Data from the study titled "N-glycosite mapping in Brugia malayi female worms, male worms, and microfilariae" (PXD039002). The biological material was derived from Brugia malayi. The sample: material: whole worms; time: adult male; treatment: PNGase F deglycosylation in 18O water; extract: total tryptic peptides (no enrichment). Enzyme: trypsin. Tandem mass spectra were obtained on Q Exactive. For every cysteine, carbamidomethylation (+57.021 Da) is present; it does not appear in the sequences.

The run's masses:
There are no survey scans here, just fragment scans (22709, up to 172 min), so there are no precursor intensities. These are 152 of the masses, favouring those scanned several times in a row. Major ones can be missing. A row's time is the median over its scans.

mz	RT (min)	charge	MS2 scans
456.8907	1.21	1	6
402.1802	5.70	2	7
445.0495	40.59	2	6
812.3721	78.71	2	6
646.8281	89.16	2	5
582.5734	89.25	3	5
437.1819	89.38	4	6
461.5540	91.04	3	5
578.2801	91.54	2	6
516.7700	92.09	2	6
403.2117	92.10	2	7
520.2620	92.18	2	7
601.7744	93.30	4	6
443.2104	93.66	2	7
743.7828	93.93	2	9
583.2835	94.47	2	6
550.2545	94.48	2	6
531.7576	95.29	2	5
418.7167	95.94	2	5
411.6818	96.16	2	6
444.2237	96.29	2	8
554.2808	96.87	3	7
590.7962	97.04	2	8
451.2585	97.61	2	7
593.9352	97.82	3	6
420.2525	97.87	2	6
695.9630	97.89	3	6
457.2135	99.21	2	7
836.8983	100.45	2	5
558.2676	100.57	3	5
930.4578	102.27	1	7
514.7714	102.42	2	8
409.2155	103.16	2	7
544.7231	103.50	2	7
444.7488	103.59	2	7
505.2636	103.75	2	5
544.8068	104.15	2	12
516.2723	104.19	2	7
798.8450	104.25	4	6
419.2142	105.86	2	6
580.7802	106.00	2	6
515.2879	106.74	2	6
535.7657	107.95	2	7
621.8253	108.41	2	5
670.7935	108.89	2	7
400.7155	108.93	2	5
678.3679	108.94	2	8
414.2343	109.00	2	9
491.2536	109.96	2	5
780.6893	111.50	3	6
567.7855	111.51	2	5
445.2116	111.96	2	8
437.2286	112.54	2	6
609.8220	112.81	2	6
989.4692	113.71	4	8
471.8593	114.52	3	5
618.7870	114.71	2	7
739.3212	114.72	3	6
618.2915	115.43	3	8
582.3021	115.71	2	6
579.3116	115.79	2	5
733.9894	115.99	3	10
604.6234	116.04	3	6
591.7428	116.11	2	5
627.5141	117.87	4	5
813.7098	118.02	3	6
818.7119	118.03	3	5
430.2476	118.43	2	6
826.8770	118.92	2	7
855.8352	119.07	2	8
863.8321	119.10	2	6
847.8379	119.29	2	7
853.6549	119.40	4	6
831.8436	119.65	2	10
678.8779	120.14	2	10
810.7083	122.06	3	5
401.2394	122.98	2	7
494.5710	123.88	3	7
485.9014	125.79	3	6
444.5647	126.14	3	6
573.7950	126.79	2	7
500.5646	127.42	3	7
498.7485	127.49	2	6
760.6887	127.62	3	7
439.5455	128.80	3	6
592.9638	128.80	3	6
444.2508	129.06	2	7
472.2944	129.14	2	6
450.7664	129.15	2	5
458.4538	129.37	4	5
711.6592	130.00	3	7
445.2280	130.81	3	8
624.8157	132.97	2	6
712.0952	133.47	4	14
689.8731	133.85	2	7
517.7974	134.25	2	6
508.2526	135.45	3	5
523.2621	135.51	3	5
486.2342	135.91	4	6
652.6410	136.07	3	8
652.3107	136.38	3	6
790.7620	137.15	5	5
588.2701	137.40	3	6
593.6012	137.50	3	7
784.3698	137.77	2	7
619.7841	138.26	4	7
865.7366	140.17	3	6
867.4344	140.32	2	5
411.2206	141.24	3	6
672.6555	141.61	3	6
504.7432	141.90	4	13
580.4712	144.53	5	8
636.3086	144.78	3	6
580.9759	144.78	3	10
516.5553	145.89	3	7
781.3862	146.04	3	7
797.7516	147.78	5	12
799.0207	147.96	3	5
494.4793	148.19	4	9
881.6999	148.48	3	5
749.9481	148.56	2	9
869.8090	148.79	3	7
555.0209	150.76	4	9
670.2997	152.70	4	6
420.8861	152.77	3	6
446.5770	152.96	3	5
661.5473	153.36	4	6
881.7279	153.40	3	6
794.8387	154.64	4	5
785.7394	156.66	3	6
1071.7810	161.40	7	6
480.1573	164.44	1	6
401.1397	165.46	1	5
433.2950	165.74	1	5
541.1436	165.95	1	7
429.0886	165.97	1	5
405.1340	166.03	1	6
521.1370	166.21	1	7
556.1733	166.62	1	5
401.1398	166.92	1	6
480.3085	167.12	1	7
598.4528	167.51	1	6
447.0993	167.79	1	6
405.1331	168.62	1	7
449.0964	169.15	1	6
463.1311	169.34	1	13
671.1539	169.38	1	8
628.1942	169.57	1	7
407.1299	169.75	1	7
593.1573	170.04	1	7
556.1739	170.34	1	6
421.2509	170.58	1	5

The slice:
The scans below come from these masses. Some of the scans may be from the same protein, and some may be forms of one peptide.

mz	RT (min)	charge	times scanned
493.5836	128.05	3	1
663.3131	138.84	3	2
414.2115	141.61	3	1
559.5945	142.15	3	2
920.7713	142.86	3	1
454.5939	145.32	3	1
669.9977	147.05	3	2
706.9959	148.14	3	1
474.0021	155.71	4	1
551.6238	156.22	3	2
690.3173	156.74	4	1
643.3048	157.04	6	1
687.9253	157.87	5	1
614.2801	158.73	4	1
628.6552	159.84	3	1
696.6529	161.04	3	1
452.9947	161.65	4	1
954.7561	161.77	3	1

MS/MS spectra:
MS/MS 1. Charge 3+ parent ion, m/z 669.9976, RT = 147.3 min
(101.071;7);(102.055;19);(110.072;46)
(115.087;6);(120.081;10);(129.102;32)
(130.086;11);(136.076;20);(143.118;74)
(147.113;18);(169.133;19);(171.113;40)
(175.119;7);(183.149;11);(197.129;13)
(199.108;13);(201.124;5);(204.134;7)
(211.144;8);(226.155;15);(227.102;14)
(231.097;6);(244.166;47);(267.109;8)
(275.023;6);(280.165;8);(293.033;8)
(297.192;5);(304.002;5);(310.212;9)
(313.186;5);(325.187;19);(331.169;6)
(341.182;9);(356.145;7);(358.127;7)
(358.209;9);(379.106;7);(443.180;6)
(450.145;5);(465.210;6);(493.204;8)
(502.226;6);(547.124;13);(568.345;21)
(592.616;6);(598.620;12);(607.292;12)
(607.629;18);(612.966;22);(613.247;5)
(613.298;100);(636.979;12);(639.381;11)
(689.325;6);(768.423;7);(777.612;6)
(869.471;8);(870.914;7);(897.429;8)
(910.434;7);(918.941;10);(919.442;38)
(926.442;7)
Fragment assignments: nothing assigned
Peptide candidates: none found

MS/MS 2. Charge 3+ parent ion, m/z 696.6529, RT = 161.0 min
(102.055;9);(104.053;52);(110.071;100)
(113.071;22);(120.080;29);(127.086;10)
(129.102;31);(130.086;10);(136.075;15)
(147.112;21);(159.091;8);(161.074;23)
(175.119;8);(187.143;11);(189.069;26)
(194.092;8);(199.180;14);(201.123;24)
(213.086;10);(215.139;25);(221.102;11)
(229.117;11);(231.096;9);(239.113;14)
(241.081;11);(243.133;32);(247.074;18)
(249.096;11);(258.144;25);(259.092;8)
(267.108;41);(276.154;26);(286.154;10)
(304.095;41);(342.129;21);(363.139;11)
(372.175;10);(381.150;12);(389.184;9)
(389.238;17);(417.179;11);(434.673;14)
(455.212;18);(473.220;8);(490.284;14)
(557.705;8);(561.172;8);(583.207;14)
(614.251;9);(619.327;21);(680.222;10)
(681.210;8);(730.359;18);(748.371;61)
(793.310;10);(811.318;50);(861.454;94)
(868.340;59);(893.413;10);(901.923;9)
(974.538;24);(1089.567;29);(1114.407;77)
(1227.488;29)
Fragment assignments:
147.112	y1 +K
276.154	y2 +E
389.238	y3 +I
490.284	y4 +T
619.327	y5 +E
748.371	y6 +E
861.454	y7 +I
974.538	y8 +I
1089.567	y9 +D
267.108	b2 +HE
381.150	b3 +N
583.207	b5 +SD
811.318	b7 +DI
868.340	b8 +G
434.673	b8^2+
1114.407	b10 +MD
557.705	b10^2+
1227.488	b11 +I
614.251	b11^2+
129.102	y1-18
130.086	y1-17
258.144	y2-18
730.359	y6-18
249.096	b2-18
363.139	b3-18
680.222	b6-18
681.210	b6-17
793.310	b7-18
239.113	a2
161.074	int. GM-28
187.143	int. TI-28
189.069	int. GM
201.123	int. DI-28
213.086	int. ET-18
215.139	int. TI
229.117	int. DI
231.096	int. ET
241.081	int. EE-18
243.133	int. IE
247.074	int. MD
259.092	int. EE
304.095	int. GMD
372.175	int. IEE
417.179	int. DIGM
473.220	int. IEET
102.055	E immonium
104.053	M immonium
110.071	H immonium
Peptide candidates:
1. HENSDDIGMDIIEETIEK	high
Source protein: Oxidored_FMN domain-containing protein (Bm7866, A0A4E9ETA3)

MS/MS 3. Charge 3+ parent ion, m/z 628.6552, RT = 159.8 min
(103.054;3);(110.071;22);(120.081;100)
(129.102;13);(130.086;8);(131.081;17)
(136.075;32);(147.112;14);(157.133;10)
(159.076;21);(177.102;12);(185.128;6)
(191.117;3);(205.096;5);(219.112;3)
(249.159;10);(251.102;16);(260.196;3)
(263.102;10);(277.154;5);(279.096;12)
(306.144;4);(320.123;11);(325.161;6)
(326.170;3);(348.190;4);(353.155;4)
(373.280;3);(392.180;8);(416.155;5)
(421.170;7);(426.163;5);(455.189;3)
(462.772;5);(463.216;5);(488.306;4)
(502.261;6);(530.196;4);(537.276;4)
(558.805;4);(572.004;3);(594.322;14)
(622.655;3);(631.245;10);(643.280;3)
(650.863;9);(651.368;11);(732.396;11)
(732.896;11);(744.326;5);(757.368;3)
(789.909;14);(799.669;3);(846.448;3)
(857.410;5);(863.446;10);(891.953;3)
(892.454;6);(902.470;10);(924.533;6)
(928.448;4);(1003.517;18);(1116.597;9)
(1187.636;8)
Fragment assignments:
147.112	y1 +K
260.196	y2 +I
373.280	y3 +L
488.306	y4 +D
651.368	y5 +Y
902.470	y8 +GGH
1003.517	y9 +T
502.261	y9^2+
1116.597	y10 +I
558.805	y10^2+
1187.636	y11 +A
594.322	y11^2+
650.863	y12^2+ +I
732.396	y13^2+ +Y
789.909	y14^2+ +D
863.446	y15^2+ +F
891.953	y16^2+ +G
159.076	b2 +TG
306.144	b3 +F
421.170	b4 +D
129.102	y1-18
130.086	y1-17
131.081	a2
622.655	parent-18^3+
157.133	int. IA-28
177.102	int. GF-28
185.128	int. IA
205.096	int. GF
249.159	int. YI-28
251.102	int. DY-28
263.102	int. FD
277.154	int. YI
279.096	int. DY
320.123	int. GFD
348.190	int. YIA
353.155	int. TGGH
392.180	int. DYI
416.155	int. HYD
426.163	int. FDY
463.216	int. DYIA
110.071	H immonium
120.081	F immonium
136.075	Y immonium
732.896	y13^2+ 13C
892.454	y16^2+ 13C
Peptide candidates:
1. TGFDYIAITGGHYDLIK	high
Source protein: Oxidored_FMN domain-containing protein (Bm7866, A0A4E9ETA3)

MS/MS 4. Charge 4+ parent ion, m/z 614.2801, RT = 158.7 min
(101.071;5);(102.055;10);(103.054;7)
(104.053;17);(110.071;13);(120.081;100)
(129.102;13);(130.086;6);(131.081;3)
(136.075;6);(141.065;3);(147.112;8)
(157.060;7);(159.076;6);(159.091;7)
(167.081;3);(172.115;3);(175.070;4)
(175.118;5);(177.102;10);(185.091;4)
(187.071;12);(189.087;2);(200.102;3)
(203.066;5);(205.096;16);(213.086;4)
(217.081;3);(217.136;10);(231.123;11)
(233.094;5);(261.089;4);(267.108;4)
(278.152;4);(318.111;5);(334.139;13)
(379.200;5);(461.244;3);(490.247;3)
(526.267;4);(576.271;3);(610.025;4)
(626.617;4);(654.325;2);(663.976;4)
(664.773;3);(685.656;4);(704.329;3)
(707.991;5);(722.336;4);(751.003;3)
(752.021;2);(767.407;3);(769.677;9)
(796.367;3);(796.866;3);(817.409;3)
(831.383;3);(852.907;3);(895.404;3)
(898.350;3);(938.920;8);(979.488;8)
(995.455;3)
Fragment assignments:
147.112	y1 +K
278.152	y2 +M
379.200	y3 +T
526.267	y4 +F
654.325	y5 +Q
767.407	y6 +L
979.488	y8 +PD
490.247	y8^2+
895.404	y15^2+
938.920	y16^2+ +S
995.455	y17^2+ +L
663.976	y17^3+
769.677	y20^3+ +GEM
205.096	b2 +FG
334.139	b3 +E
129.102	y1-18
130.086	y1-17
177.102	a2
610.025	parent-17^4+
159.076	int. GE-28
185.091	int. PD-28
187.071	int. GE
189.087	int. SE-28
213.086	int. PD
217.081	int. SE
233.094	int. TM
261.089	int. EM
267.108	int. HE
318.111	int. GEM
101.071	Q immonium
102.055	E immonium
104.053	M immonium
110.071	H immonium
120.081	F immonium
Peptide candidates:
1. FGEMLSEDDGKHEPDLQFTMK	high
Source protein: Oxidored_FMN domain-containing protein (Bm7866, A0A4E9ETA3)

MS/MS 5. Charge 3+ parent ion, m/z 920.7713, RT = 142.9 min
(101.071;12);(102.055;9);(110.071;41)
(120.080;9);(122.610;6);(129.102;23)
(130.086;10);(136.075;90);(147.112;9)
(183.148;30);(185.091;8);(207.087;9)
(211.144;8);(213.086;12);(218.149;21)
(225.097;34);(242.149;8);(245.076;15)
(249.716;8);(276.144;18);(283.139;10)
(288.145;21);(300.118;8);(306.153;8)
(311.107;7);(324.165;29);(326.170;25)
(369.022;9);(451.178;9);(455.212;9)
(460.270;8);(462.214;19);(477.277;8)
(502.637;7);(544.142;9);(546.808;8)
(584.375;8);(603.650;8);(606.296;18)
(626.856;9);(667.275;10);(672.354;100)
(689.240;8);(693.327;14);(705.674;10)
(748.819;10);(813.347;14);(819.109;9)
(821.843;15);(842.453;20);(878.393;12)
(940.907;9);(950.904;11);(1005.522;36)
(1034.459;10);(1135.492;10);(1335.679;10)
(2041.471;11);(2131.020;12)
Fragment assignments:
147.112	y1 +K
218.149	y2 +A
462.214	y4 +DE
672.354	y6 +PI
842.453	y8 +GI
1005.522	y9 +Y
225.097	b2 +HS
324.165	b3 +V
606.296	b6 +PGQ
693.327	b7 +S
1034.459	b10 +PDE
1135.492	b11 +T
821.843	b15^2+
878.393	b16^2+ +I
129.102	y1-18
130.086	y1-17
207.087	b2-18
306.153	b3-18
748.819	b14-17^2+
183.148	int. IP-28
185.091	int. SP
211.144	int. IP
213.086	int. PD
245.076	int. DE
283.139	int. PGQ
300.118	int. SPD
326.170	int. PID
455.212	int. PIDE
101.071	Q immonium
102.055	E immonium
110.071	H immonium
136.075	Y immonium
Peptide candidates:
1. HSVPGQSPDETYQSEIYGIPIDEAK	high
Source protein: Oxidored_FMN domain-containing protein (Bm7866, A0A4E9ETA3)

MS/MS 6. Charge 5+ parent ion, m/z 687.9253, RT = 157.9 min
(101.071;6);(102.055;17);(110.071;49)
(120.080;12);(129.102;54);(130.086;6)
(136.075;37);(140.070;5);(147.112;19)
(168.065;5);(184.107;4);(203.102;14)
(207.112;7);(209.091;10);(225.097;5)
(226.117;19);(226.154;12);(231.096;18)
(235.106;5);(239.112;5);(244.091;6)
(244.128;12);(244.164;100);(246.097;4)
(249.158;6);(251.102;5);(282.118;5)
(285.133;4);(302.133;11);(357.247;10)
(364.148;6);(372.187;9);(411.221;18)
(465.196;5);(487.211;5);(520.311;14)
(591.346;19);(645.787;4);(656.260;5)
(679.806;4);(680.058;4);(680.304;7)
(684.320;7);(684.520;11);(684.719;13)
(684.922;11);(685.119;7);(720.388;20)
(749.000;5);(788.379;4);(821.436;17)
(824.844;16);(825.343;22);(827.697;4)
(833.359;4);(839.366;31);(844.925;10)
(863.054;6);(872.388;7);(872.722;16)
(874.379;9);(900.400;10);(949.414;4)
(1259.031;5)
Fragment assignments:
147.112	y1 +K
244.164	y2 +P
357.247	y3 +I
520.311	y4 +Y
591.346	y5 +A
720.388	y6 +E
821.436	y7 +T
411.221	y7^2+
788.379	y15^2+
844.925	y16^2+ +I
244.128	b2 +DK
372.187	b3 +Q
487.211	b4 +D
645.787	b10^2+
824.844	b13^2+ +END
874.379	b14^2+ +V
839.366	b22^3+
872.388	b23^3+ +V
129.102	y1-18
130.086	y1-17
226.154	y2-18
226.117	b2-18
235.106	b4-18^2+
684.320	parent-18^5+
684.520	parent-17^5+
203.102	int. TE-28
225.097	int. SH
231.096	int. TE
239.112	int. HT
244.091	int. QD
282.118	int. GSH
285.133	int. HF
302.133	int. TEA
364.148	int. EAY
465.196	int. TEAY
101.071	Q immonium
102.055	E immonium
110.071	H immonium
120.080	F immonium
136.075	Y immonium
684.719	parent-17^5+ 13C
684.922	parent-17^5+ 13C2
685.119	parent-17^5+ 13C3
825.343	b13^2+ 13C
872.722	b23^3+ 13C
Peptide candidates:
1. DKQDYLQDHFENDVIGSHTSEGVTEAYIPK	high
Source protein: Oxidored_FMN domain-containing protein (Bm7866, A0A4E9ETA3)

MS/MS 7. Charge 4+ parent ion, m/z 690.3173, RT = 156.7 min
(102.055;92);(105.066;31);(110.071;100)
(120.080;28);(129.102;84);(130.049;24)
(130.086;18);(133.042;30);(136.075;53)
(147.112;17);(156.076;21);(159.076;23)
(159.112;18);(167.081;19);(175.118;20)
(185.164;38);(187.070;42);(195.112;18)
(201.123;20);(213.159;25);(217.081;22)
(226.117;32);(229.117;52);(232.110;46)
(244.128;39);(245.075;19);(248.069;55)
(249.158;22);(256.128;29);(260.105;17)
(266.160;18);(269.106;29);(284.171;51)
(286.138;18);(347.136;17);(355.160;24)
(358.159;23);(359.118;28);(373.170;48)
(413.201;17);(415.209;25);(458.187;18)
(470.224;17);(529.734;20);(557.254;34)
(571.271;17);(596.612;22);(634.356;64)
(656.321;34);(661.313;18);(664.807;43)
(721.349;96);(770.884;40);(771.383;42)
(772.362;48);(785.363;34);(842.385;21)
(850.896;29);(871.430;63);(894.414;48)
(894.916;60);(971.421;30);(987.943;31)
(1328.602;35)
Fragment assignments:
147.112	y1 +K
284.171	y2 +H
415.209	y3 +M
772.362	y6 +EEV
871.430	y7 +V
1328.602	y11
664.807	y11^2+
721.349	y12^2+ +I
770.884	y13^2+ +V
850.896	y14^2+ +C
894.414	y15^2+ +S
596.612	y15^3+
244.128	b2 +DK
373.170	b3 +E
470.224	b4 +P
557.254	b5 +S
656.321	b6 +V
785.363	b7 +E
842.385	b8 +G
971.421	b9 +E
529.734	b10^2+ +S
129.102	y1-18
130.086	y1-17
266.160	y2-18
226.117	b2-18
355.160	b3-18
159.076	int. EG-28
185.164	int. VI-28
187.070	int. EG
201.123	int. VE-28
213.159	int. VI
217.081	int. ES
229.117	int. VE
232.110	int. CV-28
245.075	int. DE
248.069	int. SC
260.105	int. CV
269.106	int. MH
286.138	int. VEG
347.136	int. SCV
358.159	int. IDE
359.118	int. DEN
413.201	int. EPSV
458.187	int. DENV
102.055	E immonium
110.071	H immonium
133.042	C(cam) immonium
771.383	y13^2+ 13C
894.916	y15^2+ 13C
Peptide candidates:
1. DKEPSVEGESCVIDENVVEEVMHK	high
Source protein: Oxidored_FMN domain-containing protein (Bm7866, A0A4E9ETA3)

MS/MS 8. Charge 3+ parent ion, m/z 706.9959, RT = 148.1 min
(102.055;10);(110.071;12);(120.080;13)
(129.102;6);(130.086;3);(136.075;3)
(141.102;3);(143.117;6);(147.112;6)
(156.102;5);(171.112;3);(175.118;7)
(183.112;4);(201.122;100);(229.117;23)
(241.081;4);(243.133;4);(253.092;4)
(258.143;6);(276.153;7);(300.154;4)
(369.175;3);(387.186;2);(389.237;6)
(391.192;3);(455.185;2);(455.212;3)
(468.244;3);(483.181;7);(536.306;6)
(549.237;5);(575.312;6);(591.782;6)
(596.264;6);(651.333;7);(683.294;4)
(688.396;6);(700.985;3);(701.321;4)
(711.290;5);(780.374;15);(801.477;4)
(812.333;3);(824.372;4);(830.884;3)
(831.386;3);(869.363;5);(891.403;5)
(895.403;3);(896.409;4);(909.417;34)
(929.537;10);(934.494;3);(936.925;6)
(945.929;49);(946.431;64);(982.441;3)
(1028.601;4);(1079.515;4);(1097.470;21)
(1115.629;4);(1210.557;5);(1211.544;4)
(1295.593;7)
Fragment assignments:
147.112	y1 +K
276.153	y2 +E
389.237	y3 +L
536.306	y4 +F
651.333	y5 +D
780.374	y6 +E
909.417	y7 +E
455.212	y7^2+
1079.515	y9 +GI
1295.593	y11 +SE
830.884	y14^2+ +DHI
895.403	y15^2+ +E
945.929	y16^2+ +T
229.117	b2 +DI
711.290	b6
824.372	b7 +I
1097.470	b10 +SEG
549.237	b10^2+
1210.557	b11 +I
129.102	y1-18
130.086	y1-17
258.143	y2-18
891.403	y7-18
936.925	y16-18^2+
201.122	a2
683.294	a6
700.985	parent-18^3+
701.321	parent-17^3+
143.117	int. GI-28
171.112	int. GI
243.133	int. IE
253.092	int. DH
300.154	int. EGI
387.186	int. ISEG
483.181	int. TEDH
102.055	E immonium
110.071	H immonium
120.080	F immonium
831.386	y14^2+ 13C
946.431	y16^2+ 13C
Peptide candidates:
1. DITEDHISEGIEEDFLEK	high
Source protein: Oxidored_FMN domain-containing protein (Bm7866, A0A4E9ETA3)

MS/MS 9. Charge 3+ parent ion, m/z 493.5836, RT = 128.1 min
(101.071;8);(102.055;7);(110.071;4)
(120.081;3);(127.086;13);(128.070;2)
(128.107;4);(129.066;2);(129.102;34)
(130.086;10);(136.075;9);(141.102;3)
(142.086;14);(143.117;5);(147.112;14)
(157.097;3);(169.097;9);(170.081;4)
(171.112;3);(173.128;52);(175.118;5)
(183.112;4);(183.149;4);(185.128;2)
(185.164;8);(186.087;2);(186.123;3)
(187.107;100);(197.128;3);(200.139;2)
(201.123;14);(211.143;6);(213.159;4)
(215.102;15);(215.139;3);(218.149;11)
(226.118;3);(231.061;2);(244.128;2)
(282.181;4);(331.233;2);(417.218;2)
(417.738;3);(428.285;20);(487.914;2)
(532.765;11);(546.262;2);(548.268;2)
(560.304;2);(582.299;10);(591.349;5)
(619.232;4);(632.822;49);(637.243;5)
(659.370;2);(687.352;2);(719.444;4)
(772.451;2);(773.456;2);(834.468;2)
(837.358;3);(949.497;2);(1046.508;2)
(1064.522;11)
Fragment assignments:
147.112	y1 +K
218.149	y2 +A
331.233	y3 +L
428.285	y4 +P
591.349	y5 +Y
719.444	y6 +K
834.468	y7 +D
417.738	y7^2+
949.497	y8 +D
1064.522	y9 +D
532.765	y9^2+
582.299	y10^2+ +V
632.822	y11^2+ +T
215.102	b2 +DV
129.102	y1-18
130.086	y1-17
200.139	y2-18
201.123	y2-17
1046.508	y9-18
187.107	a2
183.149	int. PL-28
185.128	int. LA
211.143	int. PL
231.061	int. DD
244.128	int. DK
282.181	int. PLA
136.075	Y immonium
Peptide candidates:
1. DVTVDDDKYPLAK	high
Source protein: Oxidored_FMN domain-containing protein (Bm7866, A0A4E9ETA3)

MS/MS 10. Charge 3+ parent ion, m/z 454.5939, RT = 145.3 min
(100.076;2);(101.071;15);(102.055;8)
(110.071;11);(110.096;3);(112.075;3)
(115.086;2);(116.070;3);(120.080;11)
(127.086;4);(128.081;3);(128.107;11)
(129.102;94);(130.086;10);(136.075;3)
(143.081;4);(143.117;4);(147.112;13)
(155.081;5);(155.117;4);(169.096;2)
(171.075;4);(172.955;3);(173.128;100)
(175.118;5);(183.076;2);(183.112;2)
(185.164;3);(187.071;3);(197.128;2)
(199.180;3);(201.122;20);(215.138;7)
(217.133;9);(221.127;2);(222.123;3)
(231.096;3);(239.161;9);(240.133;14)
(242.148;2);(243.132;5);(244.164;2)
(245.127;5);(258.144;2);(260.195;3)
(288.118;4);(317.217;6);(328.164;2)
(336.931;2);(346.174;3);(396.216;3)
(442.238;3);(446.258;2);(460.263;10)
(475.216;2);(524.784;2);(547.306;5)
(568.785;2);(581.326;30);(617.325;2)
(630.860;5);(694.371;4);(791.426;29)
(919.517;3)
Fragment assignments:
147.112	y1 +K
260.195	y2 +L
317.217	y3 +G
446.258	y4 +E
547.306	y5 +T
694.371	y6 +F
791.426	y7 +P
396.216	y7^2+
919.517	y8 +K
460.263	y8^2+
524.784	y9^2+ +E
581.326	y10^2+ +L
630.860	y11^2+ +V
201.122	b2 +TV
129.102	y1-18
130.086	y1-17
183.112	b2-18
173.128	a2
187.071	int. EG
215.138	int. LE-28
217.133	int. PF-28
231.096	int. TE
240.133	int. EK-18
243.132	int. LE
245.127	int. PF
258.144	int. EK
288.118	int. TEG
328.164	int. PFT-18
346.174	int. PFT
475.216	int. PFTE
102.055	E immonium
120.080	F immonium
Peptide candidates:
1. TVLEKPFTEGLK	high
Source protein: Oxidored_FMN domain-containing protein (Bm7866, A0A4E9ETA3)

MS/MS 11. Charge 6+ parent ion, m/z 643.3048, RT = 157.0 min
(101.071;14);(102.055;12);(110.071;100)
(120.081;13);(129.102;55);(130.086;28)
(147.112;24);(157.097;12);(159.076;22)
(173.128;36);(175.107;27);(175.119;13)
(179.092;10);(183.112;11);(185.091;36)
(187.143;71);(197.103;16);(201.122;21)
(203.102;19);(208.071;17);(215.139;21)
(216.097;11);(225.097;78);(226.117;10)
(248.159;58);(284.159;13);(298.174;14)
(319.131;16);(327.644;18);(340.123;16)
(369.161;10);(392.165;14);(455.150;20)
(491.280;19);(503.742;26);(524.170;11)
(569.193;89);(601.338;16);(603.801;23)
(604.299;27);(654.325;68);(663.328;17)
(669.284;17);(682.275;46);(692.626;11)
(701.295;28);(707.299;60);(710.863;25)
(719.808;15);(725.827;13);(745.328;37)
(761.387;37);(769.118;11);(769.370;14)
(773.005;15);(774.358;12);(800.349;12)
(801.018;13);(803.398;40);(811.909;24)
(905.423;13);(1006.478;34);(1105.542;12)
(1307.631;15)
Fragment assignments:
147.112	y1 +K
248.159	y2 +T
491.280	y4 +KD
663.328	y6 +GD
905.423	y8 +NQ
1006.478	y9 +T
503.742	y9^2+
1105.542	y10 +V
603.801	y11^2+ +T
1307.631	y12 +T
654.325	y12^2+
710.863	y13^2+ +I
761.387	y14^2+ +T
811.909	y15^2+ +T
225.097	b2 +SH
340.123	b3 +D
455.150	b4 +D
569.193	b5 +N
682.275	b6 +L
392.165	b7^2+ +T
669.284	b19^3+
707.299	b20^3+ +N
129.102	y1-18
130.086	y1-17
774.358	y7-17
803.398	y15-17^2+
197.103	a2
159.076	int. TG
173.128	int. SI-28
175.107	int. TT-28
183.112	int. SI-18
185.091	int. TT-18
187.143	int. LT-28
201.122	int. SI
203.102	int. TT
215.139	int. LT
216.097	int. TN
101.071	Q immonium
102.055	E immonium
110.071	H immonium
604.299	y11^2+ 13C
Peptide candidates:
1. SHDDNLTGGSIDTHHSTETNITTITTVTNQGDKDTK	high
Source protein: Oxidored_FMN domain-containing protein (Bm7866, A0A4E9ETA3)

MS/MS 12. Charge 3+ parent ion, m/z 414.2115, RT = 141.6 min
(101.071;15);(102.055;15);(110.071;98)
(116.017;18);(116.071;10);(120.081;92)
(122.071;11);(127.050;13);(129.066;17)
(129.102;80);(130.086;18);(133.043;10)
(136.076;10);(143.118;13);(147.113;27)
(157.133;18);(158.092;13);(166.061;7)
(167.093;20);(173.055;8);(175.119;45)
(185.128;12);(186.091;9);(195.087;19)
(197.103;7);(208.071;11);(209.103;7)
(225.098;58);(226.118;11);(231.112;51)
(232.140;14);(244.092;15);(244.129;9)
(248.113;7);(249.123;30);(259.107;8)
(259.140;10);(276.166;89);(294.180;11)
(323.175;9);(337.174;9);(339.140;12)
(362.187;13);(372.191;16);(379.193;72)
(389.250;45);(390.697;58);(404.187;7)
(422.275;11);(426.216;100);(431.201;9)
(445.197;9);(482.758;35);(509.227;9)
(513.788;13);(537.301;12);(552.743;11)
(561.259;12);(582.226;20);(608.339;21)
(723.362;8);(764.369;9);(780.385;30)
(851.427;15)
Fragment assignments:
147.113	y1 +K
294.180	y2 +F
422.275	y3 +K
537.301	y4 +D
608.339	y5 +A
723.362	y6 +D
362.187	y6^2+
780.385	y7 +G
390.697	y7^2+
851.427	y8 +A
426.216	y8^2+
482.758	y9^2+ +L
129.102	y1-18
130.086	y1-17
259.107	b2-18
372.191	b3-18
102.055	a1
249.123	a2
244.092	int. AGD
120.081	F immonium
Peptide candidates:
1. EFLAGDADKFK	high
Source protein: Oxidored_FMN domain-containing protein (Bm7866, A0A4E9ETA3)
Probable co-eluting peptide: SHNQDLGHAGSCLTR, 4+, precursor 413.94. Ions: y1 175.119, b2 225.098, y2 276.166, b3 339.140, y3 389.250, b5 582.226, y7 764.369

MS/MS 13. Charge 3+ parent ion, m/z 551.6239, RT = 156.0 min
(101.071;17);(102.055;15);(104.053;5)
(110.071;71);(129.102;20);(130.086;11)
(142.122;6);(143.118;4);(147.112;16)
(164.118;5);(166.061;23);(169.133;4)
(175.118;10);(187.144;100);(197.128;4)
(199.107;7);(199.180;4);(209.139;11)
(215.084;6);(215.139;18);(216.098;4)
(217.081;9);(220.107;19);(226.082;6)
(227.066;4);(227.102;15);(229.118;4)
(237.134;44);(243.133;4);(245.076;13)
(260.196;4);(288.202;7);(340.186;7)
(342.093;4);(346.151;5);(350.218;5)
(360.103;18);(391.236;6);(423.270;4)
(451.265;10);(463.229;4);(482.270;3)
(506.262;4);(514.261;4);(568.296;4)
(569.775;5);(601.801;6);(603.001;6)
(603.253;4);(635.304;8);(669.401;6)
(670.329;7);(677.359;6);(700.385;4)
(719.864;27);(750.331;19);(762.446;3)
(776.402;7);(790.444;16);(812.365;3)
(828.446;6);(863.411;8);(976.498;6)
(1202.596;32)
Fragment assignments:
147.112	y1 +K
260.196	y2 +L
391.236	y3 +M
506.262	y4 +D
635.304	y5 +E
750.331	y6 +D
863.411	y7 +L
976.498	y8 +L
1202.596	y10 +PE
601.801	y10^2+
670.329	y11^2+ +H
719.864	y12^2+ +V
776.402	y13^2+ +I
215.139	b2 +TI
451.265	b4 +VH
677.359	b6 +PE
790.444	b7 +L
129.102	y1-18
130.086	y1-17
197.128	b2-18
187.144	a2
423.270	a4
762.446	a7
199.107	int. PE-28
209.139	int. VH-28
217.081	int. DE-28
227.066	int. DE-18
227.102	int. PE
229.118	int. LD
237.134	int. VH
243.133	int. EL
245.076	int. DE
340.186	int. PEL
342.093	int. DED-18
350.218	int. IVH
360.103	int. DED
463.229	int. VHPE
568.296	int. PELLD
102.055	E immonium
104.053	M immonium
110.071	H immonium
Peptide candidates:
1. TIVHPELLDEDMLK	high
Source protein: Oxidored_FMN domain-containing protein (Bm7866, A0A4E9ETA3)

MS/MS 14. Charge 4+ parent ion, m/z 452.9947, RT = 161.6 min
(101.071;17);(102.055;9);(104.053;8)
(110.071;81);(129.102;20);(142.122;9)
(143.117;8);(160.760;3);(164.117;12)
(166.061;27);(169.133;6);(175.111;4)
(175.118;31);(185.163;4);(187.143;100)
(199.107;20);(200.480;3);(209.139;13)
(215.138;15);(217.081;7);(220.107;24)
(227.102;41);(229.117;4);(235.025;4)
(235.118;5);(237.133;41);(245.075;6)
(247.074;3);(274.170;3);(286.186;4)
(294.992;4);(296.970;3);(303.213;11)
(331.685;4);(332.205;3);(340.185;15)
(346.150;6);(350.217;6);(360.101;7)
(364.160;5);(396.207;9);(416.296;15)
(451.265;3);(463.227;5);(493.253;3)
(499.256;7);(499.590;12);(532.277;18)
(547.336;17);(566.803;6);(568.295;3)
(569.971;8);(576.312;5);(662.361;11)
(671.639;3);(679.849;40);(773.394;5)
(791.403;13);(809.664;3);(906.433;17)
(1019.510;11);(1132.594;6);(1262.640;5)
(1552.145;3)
Against scan 13, this peptide measures about 156.10 Da heavier. The peaks in common include scan 13's b2 and b4. Moved by the same mass: scan 13's y1 to 303.213 (y2 here), y2 to 416.296 (y3 here), y3 to 547.336 (y4 here), y4 to 662.361 (y5 here), y5 to 791.403 (y6 here).
Fragment assignments:
175.118	y1 +R
303.213	y2 +K
416.296	y3 +L
547.336	y4 +M
274.170	y4^2+
662.361	y5 +D
331.685	y5^2+
791.403	y6 +E
396.207	y6^2+
906.433	y7 +D
1019.510	y8 +L
1132.594	y9 +L
566.803	y9^2+
679.849	y11^2+ +PE
499.256	y12^3+ +H
532.277	y13^3+ +V
569.971	y14^3+ +I
215.138	b2 +TI
451.265	b4 +VH
286.186	y2-17
773.394	y6-18
187.143	a2
199.107	int. PE-28
209.139	int. VH-28
217.081	int. DE-28
227.102	int. PE
229.117	int. LD
235.118	int. HP
237.133	int. VH
245.075	int. DE
247.074	int. DM
340.185	int. PEL
346.150	int. HPE-18
350.217	int. IVH
360.101	int. DED
364.160	int. HPE
463.227	int. VHPE
568.295	int. PELLD
102.055	E immonium
104.053	M immonium
110.071	H immonium
499.590	y12^3+ 13C
Peptide candidates:
1. TIVHPELLDEDMLKR	high
Source protein: Oxidored_FMN domain-containing protein (Bm7866, A0A4E9ETA3)

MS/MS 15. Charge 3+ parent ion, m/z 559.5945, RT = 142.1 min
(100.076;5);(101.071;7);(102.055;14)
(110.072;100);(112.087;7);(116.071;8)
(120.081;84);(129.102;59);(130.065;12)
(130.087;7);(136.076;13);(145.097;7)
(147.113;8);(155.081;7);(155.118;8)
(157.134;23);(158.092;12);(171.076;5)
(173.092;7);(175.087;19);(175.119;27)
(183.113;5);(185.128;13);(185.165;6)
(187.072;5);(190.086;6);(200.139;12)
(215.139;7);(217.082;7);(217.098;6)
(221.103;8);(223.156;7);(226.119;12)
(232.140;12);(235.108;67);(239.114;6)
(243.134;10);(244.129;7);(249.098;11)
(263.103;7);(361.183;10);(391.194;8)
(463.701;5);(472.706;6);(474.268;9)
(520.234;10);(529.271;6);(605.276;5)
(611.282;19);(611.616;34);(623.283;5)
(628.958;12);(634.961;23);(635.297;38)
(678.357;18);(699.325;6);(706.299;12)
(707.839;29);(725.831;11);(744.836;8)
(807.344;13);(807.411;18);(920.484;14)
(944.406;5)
Fragment assignments:
175.119	y1 +R
232.140	y2 +G
361.183	y3 +E
474.268	y4 +I
678.357	y6 +GF
920.484	y8 +IE
529.271	y9^2+ +H
707.839	y12^2+ +NDQ
263.103	b2 +DF
158.092	y1-17
699.325	y12-17^2+
235.108	a2
187.072	int. EG
215.139	int. IE-28
243.134	int. IE
101.071	Q immonium
102.055	E immonium
110.072	H immonium
112.087	R-17 immonium
120.081	F immonium
Peptide candidates:
1. DFNDQHIEGFIEGR	high
Source protein: Oxidored_FMN domain-containing protein (Bm7866, A0A4E9ETA3)

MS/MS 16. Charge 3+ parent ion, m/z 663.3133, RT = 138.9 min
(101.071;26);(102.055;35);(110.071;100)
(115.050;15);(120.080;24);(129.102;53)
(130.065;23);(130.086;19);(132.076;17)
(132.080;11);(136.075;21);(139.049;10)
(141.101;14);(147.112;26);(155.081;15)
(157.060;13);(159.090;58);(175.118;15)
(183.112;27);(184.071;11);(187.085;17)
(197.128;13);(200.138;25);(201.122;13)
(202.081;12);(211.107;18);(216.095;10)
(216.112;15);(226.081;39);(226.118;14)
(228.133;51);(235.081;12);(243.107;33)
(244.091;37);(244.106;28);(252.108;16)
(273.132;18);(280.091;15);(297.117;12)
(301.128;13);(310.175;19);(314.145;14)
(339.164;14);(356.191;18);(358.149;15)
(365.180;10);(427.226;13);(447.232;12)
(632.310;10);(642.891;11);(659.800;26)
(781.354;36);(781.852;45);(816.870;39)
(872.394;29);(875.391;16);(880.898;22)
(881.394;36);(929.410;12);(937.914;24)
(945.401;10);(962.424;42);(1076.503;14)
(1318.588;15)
Fragment assignments:
147.112	y1 +K
310.175	y2 +Y
447.232	y3 +H
632.310	y5 +AN
875.391	y7 +NE
962.424	y8 +S
1318.588	y11 +NEL
659.800	y11^2+
781.354	y13^2+ +GW
816.870	y14^2+ +A
880.898	y15^2+ +Q
937.914	y16^2+ +N
228.133	b2 +IN
356.191	b3 +Q
427.226	b4 +A
129.102	y1-18
130.086	y1-17
945.401	y8-17
872.394	y15-17^2+
929.410	y16-17^2+
211.107	b2-17
339.164	b3-17
200.138	a2
183.112	int. LS-18
184.071	int. SN-18
201.122	int. LS
202.081	int. SN
216.095	int. NE-28
216.112	int. GW-28
226.081	int. NE-18
243.107	int. NQ
244.091	int. NE
244.106	int. GW
252.108	int. NH
273.132	int. WN-28
301.128	int. WN
314.145	int. NQA
358.149	int. GWN
101.071	Q immonium
102.055	E immonium
110.071	H immonium
136.075	Y immonium
159.090	W immonium
781.852	y13^2+ 13C
881.394	y15^2+ 13C
Peptide candidates:
1. INQAGWNELSNEANHYK	high
Source protein: Oxidored_FMN domain-containing protein (Bm7866, A0A4E9ETA3)

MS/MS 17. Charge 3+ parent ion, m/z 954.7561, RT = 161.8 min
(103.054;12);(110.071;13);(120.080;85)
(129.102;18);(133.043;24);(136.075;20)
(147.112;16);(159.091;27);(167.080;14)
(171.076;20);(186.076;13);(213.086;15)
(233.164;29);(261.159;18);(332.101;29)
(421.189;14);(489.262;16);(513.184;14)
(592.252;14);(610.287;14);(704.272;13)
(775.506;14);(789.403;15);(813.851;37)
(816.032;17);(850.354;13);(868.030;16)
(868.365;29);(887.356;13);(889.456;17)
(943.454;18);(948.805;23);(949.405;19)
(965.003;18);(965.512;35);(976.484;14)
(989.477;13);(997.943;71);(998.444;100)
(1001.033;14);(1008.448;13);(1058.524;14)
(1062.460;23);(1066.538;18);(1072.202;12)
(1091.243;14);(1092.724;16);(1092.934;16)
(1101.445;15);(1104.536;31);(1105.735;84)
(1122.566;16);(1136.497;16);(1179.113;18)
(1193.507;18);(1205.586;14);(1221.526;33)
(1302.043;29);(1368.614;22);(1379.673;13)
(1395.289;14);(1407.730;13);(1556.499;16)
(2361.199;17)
Fragment assignments:
147.112	y1 +K
489.262	y4 +NVE
1058.524	y9
1205.586	y10 +F
949.405	y16^2+
997.943	y17^2+ +P
1062.460	y18^2+ +E
1221.526	y21^2+ +GNF
868.030	y22^3+ +C
261.159	b2 +LF
421.189	b3 +C
592.252	b5 +GN
868.365	b7 +FE
129.102	y1-18
850.354	b7-18
233.164	a2
332.101	int. CGN
110.071	H immonium
120.080	F immonium
133.043	C(cam) immonium
136.075	Y immonium
998.444	y17^2+ 13C
Peptide candidates:
1. LFCGNFEPDYNNDAFGEFVHNVEK	fairly high
Source protein: Oxidored_FMN domain-containing protein (Bm7866, A0A4E9ETA3)

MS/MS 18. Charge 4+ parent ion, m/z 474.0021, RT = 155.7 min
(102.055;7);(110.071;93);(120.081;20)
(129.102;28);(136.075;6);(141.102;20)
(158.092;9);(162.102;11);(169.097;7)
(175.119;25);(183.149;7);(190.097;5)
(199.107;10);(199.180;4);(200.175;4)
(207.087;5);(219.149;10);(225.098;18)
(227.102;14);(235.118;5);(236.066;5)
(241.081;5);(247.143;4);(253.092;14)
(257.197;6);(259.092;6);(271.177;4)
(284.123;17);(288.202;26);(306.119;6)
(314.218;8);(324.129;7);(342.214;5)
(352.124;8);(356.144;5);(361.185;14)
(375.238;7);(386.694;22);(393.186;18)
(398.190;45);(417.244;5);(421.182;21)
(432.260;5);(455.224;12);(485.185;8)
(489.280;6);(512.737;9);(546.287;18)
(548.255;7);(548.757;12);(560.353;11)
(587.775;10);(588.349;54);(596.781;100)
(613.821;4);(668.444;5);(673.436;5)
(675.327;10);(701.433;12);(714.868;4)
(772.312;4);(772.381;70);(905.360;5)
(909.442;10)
Fragment assignments:
175.119	y1 +R
288.202	y2 +L
417.244	y3 +E
546.287	y4 +E
675.327	y5 +E
772.381	y6 +P
386.694	y6^2+
909.442	y7 +H
455.224	y7^2+
512.737	y8^2+ +D
548.255	y9^2+ +A
596.781	y10^2+ +P
398.190	y10^3+
375.238	b3 +KVF
588.349	b6 +VGG
701.433	b7 +L
158.092	y1-17
271.177	y2-17
587.775	y10-18^2+
342.214	b7-18^2+
200.175	a2
560.353	a6
673.436	a7
141.102	int. PA-28
169.097	int. PA
199.107	int. PE-28
219.149	int. VF-28
225.098	int. DH-28
227.102	int. PE
235.118	int. HP
241.081	int. EE-18
247.143	int. VF
253.092	int. DH
259.092	int. EE
284.123	int. PAD
324.129	int. ADH
356.144	int. PEE
361.185	int. FVGG
421.182	int. PADH
485.185	int. PEEE
102.055	E immonium
110.071	H immonium
120.081	F immonium
Peptide candidates:
1. KVFVGGLPADHPEEELR	high
Source protein: BMA-SQD-1 (bma-sqd-1, A0A0K0JQX1)

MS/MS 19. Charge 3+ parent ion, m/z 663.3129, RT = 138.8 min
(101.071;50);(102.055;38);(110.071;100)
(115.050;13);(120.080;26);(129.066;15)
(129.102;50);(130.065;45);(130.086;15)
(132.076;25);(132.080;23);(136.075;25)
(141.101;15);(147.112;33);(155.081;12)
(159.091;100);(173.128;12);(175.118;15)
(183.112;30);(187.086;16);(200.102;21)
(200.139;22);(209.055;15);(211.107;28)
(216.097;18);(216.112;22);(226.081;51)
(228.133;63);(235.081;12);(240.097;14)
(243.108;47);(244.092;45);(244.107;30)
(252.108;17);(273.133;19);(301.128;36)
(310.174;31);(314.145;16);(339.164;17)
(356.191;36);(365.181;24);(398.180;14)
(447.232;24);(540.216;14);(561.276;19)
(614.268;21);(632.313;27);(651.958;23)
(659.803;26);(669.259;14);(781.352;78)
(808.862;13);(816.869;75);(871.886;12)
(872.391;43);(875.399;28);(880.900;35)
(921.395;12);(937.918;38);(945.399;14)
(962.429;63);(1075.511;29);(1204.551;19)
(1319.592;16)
Same precursor as scan 16 and at about the same time. Shared peaks include scan 16's y5, y7, y8, y11^2+, y13^2+, y14^2+, y15^2+ and y16^2+.
Fragment assignments:
147.112	y1 +K
310.174	y2 +Y
447.232	y3 +H
561.276	y4 +N
632.313	y5 +A
875.399	y7 +NE
962.429	y8 +S
1075.511	y9 +L
1204.551	y10 +E
659.803	y11^2+ +N
781.352	y13^2+ +GW
816.869	y14^2+ +A
880.900	y15^2+ +Q
937.918	y16^2+ +N
228.133	b2 +IN
356.191	b3 +Q
129.102	y1-18
130.086	y1-17
945.399	y8-17
871.886	y15-18^2+
872.391	y15-17^2+
211.107	b2-17
339.164	b3-17
200.139	a2
129.066	int. AG
200.102	int. QA
216.097	int. NE-28
216.112	int. GW-28
226.081	int. NE-18
243.108	int. NQ
244.092	int. NE
244.107	int. GW
252.108	int. NH
273.133	int. WN-28
301.128	int. WN
314.145	int. NQA
101.071	Q immonium
102.055	E immonium
110.071	H immonium
136.075	Y immonium
159.091	W immonium
Peptide candidates:
1. INQAGWNELSNEANHYK	high
Source protein: Oxidored_FMN domain-containing protein (Bm7866, A0A4E9ETA3)

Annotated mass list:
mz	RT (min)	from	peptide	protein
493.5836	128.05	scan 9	DVTVDDDKYPLAK	Oxidored_FMN domain-containing protein (A0A4E9ETA3)
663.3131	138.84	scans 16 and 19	INQAGWNELSNEANHYK	Oxidored_FMN domain-containing protein (A0A4E9ETA3)
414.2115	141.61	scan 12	EFLAGDADKFK	Oxidored_FMN domain-containing protein (A0A4E9ETA3)
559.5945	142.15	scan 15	DFNDQHIEGFIEGR	Oxidored_FMN domain-containing protein (A0A4E9ETA3)
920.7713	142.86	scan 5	HSVPGQSPDETYQSEIYGIPIDEAK	Oxidored_FMN domain-containing protein (A0A4E9ETA3)
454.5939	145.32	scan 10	TVLEKPFTEGLK	Oxidored_FMN domain-containing protein (A0A4E9ETA3)
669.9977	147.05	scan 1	unlabelled	-
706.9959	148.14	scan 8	DITEDHISEGIEEDFLEK	Oxidored_FMN domain-containing protein (A0A4E9ETA3)
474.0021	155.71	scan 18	KVFVGGLPADHPEEELR	bma-sqd-1
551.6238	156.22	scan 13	TIVHPELLDEDMLK	Oxidored_FMN domain-containing protein (A0A4E9ETA3)
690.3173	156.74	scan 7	DKEPSVEGESCVIDENVVEEVMHK	Oxidored_FMN domain-containing protein (A0A4E9ETA3)
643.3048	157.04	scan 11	SHDDNLTGGSIDTHHSTETNITTITTVTNQGDKDTK	Oxidored_FMN domain-containing protein (A0A4E9ETA3)
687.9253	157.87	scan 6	DKQDYLQDHFENDVIGSHTSEGVTEAYIPK	Oxidored_FMN domain-containing protein (A0A4E9ETA3)
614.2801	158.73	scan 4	FGEMLSEDDGKHEPDLQFTMK	Oxidored_FMN domain-containing protein (A0A4E9ETA3)
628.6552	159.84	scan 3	TGFDYIAITGGHYDLIK	Oxidored_FMN domain-containing protein (A0A4E9ETA3)
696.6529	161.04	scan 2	HENSDDIGMDIIEETIEK	Oxidored_FMN domain-containing protein (A0A4E9ETA3)
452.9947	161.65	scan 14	TIVHPELLDEDMLKR	Oxidored_FMN domain-containing protein (A0A4E9ETA3)
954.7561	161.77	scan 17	LFCGNFEPDYNNDAFGEFVHNVEK	Oxidored_FMN domain-containing protein (A0A4E9ETA3)

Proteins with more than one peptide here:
- Scans 2, 3, 4, 5, 6, 7, 8, 9, 10, 11, 12, 13, 14, 15, 16, 17 and 19: 16 peptides of Oxidored_FMN domain-containing protein (Bm7866, A0A4E9ETA3). These scans cover residues 249-289, 435-449, 522-539, 593-604, 710-733, 789-836, 872-915, 946-970, 1033-1053 and 1090-1136 of its 1158 residues.